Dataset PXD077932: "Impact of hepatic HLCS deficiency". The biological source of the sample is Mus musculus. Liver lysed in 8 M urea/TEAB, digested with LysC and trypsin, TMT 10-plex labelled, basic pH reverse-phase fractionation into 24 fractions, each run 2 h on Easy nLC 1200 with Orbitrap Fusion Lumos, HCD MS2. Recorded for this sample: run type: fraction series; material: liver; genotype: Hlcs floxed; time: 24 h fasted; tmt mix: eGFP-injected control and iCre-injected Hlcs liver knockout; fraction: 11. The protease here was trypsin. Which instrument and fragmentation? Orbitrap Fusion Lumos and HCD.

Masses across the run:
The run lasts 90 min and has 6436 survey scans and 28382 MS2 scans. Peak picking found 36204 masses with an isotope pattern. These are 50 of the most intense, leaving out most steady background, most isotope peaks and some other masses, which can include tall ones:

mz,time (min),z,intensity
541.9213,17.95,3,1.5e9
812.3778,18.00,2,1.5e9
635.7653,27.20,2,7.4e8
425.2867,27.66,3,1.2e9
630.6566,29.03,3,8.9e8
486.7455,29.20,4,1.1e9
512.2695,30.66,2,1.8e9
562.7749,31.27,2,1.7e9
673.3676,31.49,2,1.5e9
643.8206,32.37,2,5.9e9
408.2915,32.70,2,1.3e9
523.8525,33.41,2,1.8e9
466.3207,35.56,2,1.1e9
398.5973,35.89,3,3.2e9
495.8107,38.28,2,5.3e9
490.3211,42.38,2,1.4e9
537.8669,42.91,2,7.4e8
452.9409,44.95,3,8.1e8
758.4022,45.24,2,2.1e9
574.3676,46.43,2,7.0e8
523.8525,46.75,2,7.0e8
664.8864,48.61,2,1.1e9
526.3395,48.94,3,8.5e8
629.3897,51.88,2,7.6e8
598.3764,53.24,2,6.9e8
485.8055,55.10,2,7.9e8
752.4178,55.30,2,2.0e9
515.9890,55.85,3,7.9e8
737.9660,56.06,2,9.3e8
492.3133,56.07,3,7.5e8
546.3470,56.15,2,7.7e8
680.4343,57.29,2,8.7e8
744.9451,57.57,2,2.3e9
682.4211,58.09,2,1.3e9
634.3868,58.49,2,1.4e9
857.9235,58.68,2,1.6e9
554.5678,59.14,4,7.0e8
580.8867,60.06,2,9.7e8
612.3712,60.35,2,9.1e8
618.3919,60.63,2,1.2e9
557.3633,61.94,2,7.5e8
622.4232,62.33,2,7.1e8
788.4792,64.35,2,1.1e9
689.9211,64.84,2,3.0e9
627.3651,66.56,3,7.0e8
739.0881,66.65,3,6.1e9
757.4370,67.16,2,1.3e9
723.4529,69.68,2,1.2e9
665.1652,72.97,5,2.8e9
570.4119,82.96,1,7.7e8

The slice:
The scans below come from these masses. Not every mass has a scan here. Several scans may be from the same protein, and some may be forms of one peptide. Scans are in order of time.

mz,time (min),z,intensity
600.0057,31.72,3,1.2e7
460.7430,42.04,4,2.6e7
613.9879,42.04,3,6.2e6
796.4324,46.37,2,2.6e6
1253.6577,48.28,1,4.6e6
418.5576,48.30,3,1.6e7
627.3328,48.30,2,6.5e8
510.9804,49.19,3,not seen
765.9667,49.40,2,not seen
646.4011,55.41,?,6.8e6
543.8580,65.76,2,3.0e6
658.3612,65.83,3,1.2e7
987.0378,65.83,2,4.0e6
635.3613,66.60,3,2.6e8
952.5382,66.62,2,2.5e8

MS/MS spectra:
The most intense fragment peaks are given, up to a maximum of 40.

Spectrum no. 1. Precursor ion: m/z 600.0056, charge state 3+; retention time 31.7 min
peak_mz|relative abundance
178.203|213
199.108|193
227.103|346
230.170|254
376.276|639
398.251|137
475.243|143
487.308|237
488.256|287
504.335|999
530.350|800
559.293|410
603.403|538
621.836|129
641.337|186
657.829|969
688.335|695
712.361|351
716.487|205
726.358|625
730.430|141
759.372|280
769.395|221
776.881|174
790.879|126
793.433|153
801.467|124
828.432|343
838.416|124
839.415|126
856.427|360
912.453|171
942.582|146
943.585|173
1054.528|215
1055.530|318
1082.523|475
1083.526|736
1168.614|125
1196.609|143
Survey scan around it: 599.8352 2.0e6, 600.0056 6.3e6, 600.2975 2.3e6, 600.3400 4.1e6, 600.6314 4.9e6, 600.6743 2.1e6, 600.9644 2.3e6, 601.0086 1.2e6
Proposed sequence: RLQENQSPELVQK[+229.1629]
Posterior probability: 0.99
Source protein: Protein OS-9 (Os9, Q8K2C7)
Fragment assignments: 230.17 whole tag, 376.28 y1, 398.25 b3, 487.31 y2-NH3, 504.34 y2, 603.40 y3, 641.34 b5, 716.49 y4, 769.40 b6, 828.43 a7, 838.42 b7-H2O, 839.42 b7-H2O M+1, 856.43 b7, 942.58 y6, 943.59 y6 M+1, 1054.53 a9, 1082.52 b9

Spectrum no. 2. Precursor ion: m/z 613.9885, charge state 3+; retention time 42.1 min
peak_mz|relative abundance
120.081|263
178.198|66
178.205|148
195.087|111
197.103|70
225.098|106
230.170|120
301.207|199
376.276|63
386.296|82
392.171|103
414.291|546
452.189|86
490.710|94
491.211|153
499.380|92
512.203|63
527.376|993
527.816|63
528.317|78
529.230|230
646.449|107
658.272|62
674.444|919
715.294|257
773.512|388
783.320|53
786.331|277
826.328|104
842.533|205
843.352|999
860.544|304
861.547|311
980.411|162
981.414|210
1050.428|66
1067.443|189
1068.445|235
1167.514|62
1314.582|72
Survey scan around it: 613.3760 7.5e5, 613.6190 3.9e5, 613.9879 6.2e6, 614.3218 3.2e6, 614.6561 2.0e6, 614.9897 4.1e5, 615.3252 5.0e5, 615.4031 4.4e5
Proposed sequence: [+229.1629]-ALIFVSHGAGEHC[+57.0215]GR
Posterior probability: 0.99
Source protein: Monoglyceride lipase (Mgll, O35678)
Fragment assignments: 120.08 Imm-F, 195.09 int. HG, 197.10 int. SH-CO, 225.10 int. SH, 230.17 whole tag, 301.21 b1, 386.30 a2, 392.17 y3, 414.29 b2, 490.71 y9^2, 499.38 a3, 512.20 y4-NH3, 527.38 b3, 527.82 b8^2, 528.32 b8^2 M+1, 529.23 y4, 646.45 a4, 658.27 y5, 674.44 b4, 715.29 y6, 773.51 b5, 786.33 y7, 826.33 y8-NH3, 842.53 b6-H2O, 843.35 y8, 860.54 b6, 861.55 b6 M+1, 980.41 y9, 1067.44 y10, 1068.45 y10 M+1

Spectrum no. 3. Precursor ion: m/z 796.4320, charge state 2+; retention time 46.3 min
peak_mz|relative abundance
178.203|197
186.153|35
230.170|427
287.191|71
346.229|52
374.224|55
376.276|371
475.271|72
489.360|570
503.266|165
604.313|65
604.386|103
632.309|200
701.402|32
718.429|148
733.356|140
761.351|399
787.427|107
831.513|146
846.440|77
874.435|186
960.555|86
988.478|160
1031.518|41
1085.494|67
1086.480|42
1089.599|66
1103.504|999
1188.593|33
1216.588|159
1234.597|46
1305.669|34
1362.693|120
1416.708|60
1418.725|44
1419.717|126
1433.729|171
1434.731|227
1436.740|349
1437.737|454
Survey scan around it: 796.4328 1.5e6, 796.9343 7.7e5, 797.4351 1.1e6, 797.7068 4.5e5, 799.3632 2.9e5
Proposed sequence: [+229.1629]-GSEEELNDIK[+229.1629]
Posterior probability: 0.99
Source protein: DnaJ homolog subfamily C member 9 (Dnajc9, Q91WN1)
Fragment assignments: 230.17 whole tag, 287.19 b1, 346.23 a2, 374.22 b2, 376.28 y1, 475.27 a3, 489.36 y2, 503.27 b3, 604.31 a4, 604.39 y3, 632.31 b4, 701.40 y4-NH3, 718.43 y4, 733.36 a5, 761.35 b5, 787.43 parent-H2O^2, 831.51 y5, 846.44 a6, 874.44 b6, 960.56 y6, 988.48 b7, 1085.49 b8-H2O, 1086.48 b8-NH3, 1089.60 y7, 1103.50 b8, 1188.59 a9, 1216.59 b9, 1305.67 y9

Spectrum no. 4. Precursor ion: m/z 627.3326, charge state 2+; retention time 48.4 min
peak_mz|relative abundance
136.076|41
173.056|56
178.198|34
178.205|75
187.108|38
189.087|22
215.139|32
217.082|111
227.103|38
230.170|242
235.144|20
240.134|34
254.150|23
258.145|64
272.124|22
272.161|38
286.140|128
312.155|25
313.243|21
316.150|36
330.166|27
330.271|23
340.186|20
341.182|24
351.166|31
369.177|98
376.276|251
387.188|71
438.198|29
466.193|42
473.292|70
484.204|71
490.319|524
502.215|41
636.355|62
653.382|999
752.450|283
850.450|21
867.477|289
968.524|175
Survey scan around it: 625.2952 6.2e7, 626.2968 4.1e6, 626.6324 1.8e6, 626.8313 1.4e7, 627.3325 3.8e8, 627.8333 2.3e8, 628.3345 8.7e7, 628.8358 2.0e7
Proposed sequence: DGLTDVYNK[+229.1629]
Posterior probability: 0.99
Source protein: Acetyl-CoA acetyltransferase, mitochondrial (Acat1, Q8QZT1)
Fragment assignments: 136.08 Imm-Y, 173.06 b2, 189.09 int. TD-CO, 215.14 int. LT, 217.08 int. TD, 230.17 whole tag, 254.15 int. GLT-H2O, 258.15 a3, 272.16 int. GLT, 286.14 b3, 312.16 int. LTD-H2O, 316.15 int. TDV, 330.17 int. LTD, 369.18 b4-H2O, 376.28 y1, 387.19 b4, 473.29 y2-NH3, 484.20 b5-H2O, 490.32 y2, 502.22 b5, 636.36 y3-NH3, 653.38 y3, 752.45 y4, 850.45 y5-NH3, 867.48 y5, 968.52 y6

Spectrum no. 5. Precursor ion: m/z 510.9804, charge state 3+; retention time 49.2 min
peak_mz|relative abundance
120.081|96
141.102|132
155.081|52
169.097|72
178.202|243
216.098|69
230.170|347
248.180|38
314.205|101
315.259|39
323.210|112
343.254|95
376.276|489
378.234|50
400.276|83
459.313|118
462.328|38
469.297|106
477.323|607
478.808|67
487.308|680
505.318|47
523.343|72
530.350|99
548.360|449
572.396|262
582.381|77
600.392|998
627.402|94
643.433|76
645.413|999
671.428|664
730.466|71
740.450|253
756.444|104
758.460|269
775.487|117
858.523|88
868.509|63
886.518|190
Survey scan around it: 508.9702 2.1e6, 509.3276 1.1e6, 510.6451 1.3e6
Proposed sequence: [+229.1629]-LGSLASQPATK[+229.1629]
Posterior probability: 0.99
Source protein: Acetyl-CoA acetyltransferase, mitochondrial (Acat1, Q8QZT1)
Fragment assignments: 141.10 int. PA-CO, 169.10 int. PA, 216.10 int. SQ, 230.17 whole tag, 314.21 y4-H2O^2, 315.26 a1, 323.21 y4^2, 343.25 b1, 376.28 y1, 378.23 y5-H2O^2, 400.28 b2, 459.31 a3, 469.30 b3-H2O, 477.32 y2, 487.31 b3, 530.35 y3-H2O, 548.36 y3, 572.40 a4, 582.38 b4-H2O, 600.39 b4, 627.40 y4-H2O, 643.43 a5, 645.41 y4, 671.43 b5, 730.47 a6, 740.45 b6-H2O, 756.44 y5-NH3, 758.46 b6, 858.52 a7, 868.51 b7-H2O, 886.52 b7

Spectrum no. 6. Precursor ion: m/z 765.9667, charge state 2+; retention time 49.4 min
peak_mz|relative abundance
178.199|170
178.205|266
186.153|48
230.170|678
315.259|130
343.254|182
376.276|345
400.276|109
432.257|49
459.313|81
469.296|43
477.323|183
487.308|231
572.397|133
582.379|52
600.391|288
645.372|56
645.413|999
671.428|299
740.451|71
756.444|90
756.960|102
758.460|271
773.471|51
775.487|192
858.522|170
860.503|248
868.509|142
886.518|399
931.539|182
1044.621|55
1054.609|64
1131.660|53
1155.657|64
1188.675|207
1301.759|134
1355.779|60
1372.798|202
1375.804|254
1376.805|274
The same neutral mass as scan 5, at another charge and at about the same time. Shared peaks include scan 5's b3, b4, b5, b6, b7, y1, y2 and y4.
Proposed sequence: [+229.1629]-LGSLASQPATK[+229.1629]
Posterior probability: 0.99
Source protein: Acetyl-CoA acetyltransferase, mitochondrial (Acat1, Q8QZT1)
Fragment assignments: 230.17 whole tag, 315.26 a1, 343.25 b1, 376.28 y1, 400.28 b2, 459.31 a3, 469.30 b3-H2O, 477.32 y2, 487.31 b3, 572.40 a4, 582.38 b4-H2O, 600.39 b4, 645.41 y4, 671.43 b5, 740.45 b6-H2O, 756.44 y5-NH3, 756.96 parent-H2O^2, 758.46 b6, 773.47 y5, 858.52 a7, 860.50 y6, 868.51 b7-H2O, 886.52 b7, 931.54 y7, 1044.62 y8, 1054.61 b9, 1131.66 y9, 1155.66 b10, 1188.68 y10

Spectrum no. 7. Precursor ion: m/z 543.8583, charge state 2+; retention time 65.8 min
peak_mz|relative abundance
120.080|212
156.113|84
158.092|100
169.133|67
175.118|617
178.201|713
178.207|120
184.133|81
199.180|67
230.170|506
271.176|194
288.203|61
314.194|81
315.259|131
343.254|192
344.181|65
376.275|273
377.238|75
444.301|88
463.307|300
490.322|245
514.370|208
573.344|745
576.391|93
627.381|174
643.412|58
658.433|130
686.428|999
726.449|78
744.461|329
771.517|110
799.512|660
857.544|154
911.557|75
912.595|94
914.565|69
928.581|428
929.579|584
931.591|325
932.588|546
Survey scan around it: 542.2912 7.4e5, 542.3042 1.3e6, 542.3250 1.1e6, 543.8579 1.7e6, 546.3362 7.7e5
Proposed sequence: [+229.1629]-LTELILR
Posterior probability: 0.95
Source protein: Aspartyl aminopeptidase (Dnpep, Q9Z2W0) (or a close relative)
Fragment assignments: 158.09 y1-NH3, 175.12 y1, 230.17 whole tag, 271.18 y2-NH3, 288.20 y2, 315.26 a1, 343.25 b1, 344.18 int. TEL, 444.30 b2, 514.37 y4, 573.34 b3, 643.41 y5, 658.43 a4, 686.43 b4, 726.45 y6-H2O, 744.46 y6, 771.52 a5, 799.51 b5, 912.60 b6

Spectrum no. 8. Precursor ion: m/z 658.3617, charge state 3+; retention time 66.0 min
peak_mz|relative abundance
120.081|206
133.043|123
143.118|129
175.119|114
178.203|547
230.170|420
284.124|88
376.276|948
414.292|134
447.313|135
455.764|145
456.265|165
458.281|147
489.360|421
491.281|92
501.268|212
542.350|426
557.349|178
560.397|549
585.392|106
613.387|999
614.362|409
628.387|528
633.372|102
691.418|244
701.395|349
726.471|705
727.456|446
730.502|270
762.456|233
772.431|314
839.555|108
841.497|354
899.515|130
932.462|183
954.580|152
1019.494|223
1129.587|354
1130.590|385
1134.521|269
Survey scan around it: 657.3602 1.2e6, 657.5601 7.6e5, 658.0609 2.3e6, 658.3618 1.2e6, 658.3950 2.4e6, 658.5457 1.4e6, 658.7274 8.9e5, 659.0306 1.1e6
Proposed sequence: [+229.1629]-ALQALIDSC[+57.0215]ASPASLAR
Posterior probability: 0.99
Source protein: Aspartyl aminopeptidase (Dnpep, Q9Z2W0)
Fragment assignments: 133.04 Imm-C(cam), 175.12 y1, 230.17 whole tag, 414.29 b2, 542.35 b3, 585.39 a4, 613.39 b4, 614.36 y6, 701.40 y7, 726.47 b5, 772.43 y8, 839.56 b6, 932.46 y9, 954.58 b7, 1019.49 y10, 1134.52 y11

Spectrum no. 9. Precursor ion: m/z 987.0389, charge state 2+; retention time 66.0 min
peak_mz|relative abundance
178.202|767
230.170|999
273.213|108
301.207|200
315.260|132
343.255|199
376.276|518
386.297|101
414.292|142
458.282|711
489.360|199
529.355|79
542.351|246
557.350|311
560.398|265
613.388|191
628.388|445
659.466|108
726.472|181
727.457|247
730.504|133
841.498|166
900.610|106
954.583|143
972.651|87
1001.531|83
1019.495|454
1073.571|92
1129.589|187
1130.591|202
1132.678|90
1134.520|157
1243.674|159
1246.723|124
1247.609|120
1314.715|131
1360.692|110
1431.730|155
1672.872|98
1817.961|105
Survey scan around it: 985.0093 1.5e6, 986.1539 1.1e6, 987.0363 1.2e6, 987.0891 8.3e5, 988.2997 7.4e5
The same neutral mass as scan 8, at another charge and at about the same time. Recurring here: that scan's b2, b3, b4, b5, b7, y10 and y11.
Proposed sequence: [+229.1629]-ALQALIDSC[+57.0215]ASPASLAR
Posterior probability: 0.90
Source protein: Aspartyl aminopeptidase (Dnpep, Q9Z2W0)
Fragment assignments: 230.17 whole tag, 273.21 a1, 301.21 b1, 386.30 a2, 414.29 b2, 542.35 b3, 613.39 b4, 726.47 b5, 954.58 b7, 1019.50 y10, 1134.52 y11, 1247.61 y12, 1360.69 y13, 1431.73 y14, 1672.87 y16

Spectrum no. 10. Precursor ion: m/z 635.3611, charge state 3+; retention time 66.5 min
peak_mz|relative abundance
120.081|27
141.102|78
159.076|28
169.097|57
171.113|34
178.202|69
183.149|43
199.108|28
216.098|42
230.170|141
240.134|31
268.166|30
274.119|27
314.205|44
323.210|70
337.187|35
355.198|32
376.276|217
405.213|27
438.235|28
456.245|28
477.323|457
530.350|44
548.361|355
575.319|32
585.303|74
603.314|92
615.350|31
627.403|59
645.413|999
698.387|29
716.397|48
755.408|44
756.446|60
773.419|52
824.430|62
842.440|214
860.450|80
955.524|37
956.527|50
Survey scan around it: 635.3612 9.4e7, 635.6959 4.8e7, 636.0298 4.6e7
Against scan 5, the neutral mass is about 373.14 Da heavier. Shared peaks include scan 5's y1, y2, y3, y4 and y4^2. Moved by the same mass: scan 5's b1 to 716.40 (b7 here), b2 to 773.42 (b8 here), b3 to 860.45 (b9 here).
Proposed sequence: TPIGSFLGSLASQPATK[+229.1629]
Posterior probability: 0.99
Source protein: Acetyl-CoA acetyltransferase, mitochondrial (Acat1, Q8QZT1)
Fragment assignments: 120.08 Imm-F, 141.10 int. PA-CO, 159.08 int. AS, 169.10 int. PA, 171.11 a2, 199.11 b2, 216.10 int. SQ, 230.17 whole tag, 268.17 int. PIG, 314.21 y4-H2O^2, 323.21 y4^2, 355.20 int. PIGS, 376.28 y1, 405.21 int. IGSF, 438.24 b5-H2O, 456.25 b5, 477.32 y2, 530.35 y3-H2O, 548.36 y3, 575.32 a6, 585.30 b6-H2O, 603.31 b6, 615.35 int. PIGSFL, 627.40 y4-H2O, 645.41 y4, 698.39 b7-H2O, 716.40 b7, 755.41 b8-H2O, 756.45 y5-NH3, 773.42 b8, 842.44 b9-H2O, 860.45 b9, 955.52 b10-H2O

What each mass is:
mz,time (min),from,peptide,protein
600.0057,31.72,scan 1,RLQENQSPELVQK[+229.1629],Os9
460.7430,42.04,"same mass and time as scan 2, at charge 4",[+229.1629]-ALIFVSHGAGEHC[+57.0215]GR,Mgll
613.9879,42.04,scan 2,[+229.1629]-ALIFVSHGAGEHC[+57.0215]GR,Mgll
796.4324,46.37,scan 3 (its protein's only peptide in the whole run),[+229.1629]-GSEEELNDIK[+229.1629],Dnajc9 (rests on one peptide)
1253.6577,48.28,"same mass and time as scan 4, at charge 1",DGLTDVYNK[+229.1629],Acat1
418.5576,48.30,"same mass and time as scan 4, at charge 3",DGLTDVYNK[+229.1629],Acat1
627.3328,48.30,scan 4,DGLTDVYNK[+229.1629],Acat1
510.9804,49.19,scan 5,[+229.1629]-LGSLASQPATK[+229.1629],Acat1
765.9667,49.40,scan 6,[+229.1629]-LGSLASQPATK[+229.1629],Acat1
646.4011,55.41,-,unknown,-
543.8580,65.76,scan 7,[+229.1629]-LTELILR,Dnpep (or a close relative)
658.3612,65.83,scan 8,[+229.1629]-ALQALIDSC[+57.0215]ASPASLAR,Dnpep
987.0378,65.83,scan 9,[+229.1629]-ALQALIDSC[+57.0215]ASPASLAR,Dnpep
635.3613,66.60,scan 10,TPIGSFLGSLASQPATK[+229.1629],Acat1
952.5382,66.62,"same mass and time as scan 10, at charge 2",TPIGSFLGSLASQPATK[+229.1629],Acat1

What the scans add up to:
- Scans 4, 5, 6 and 10: 3 peptides of Acetyl-CoA acetyltransferase, mitochondrial (Acat1, Q8QZT1). These scans cover residues 47-63 and 179-187 of its 424 residues.
- Scans 7, 8 and 9: 2 peptides of Aspartyl aminopeptidase (Dnpep, Q9Z2W0). These scans cover residues 270-286 and 313-319 of its 473 residues. 1 of the peptides could also come from a close relative.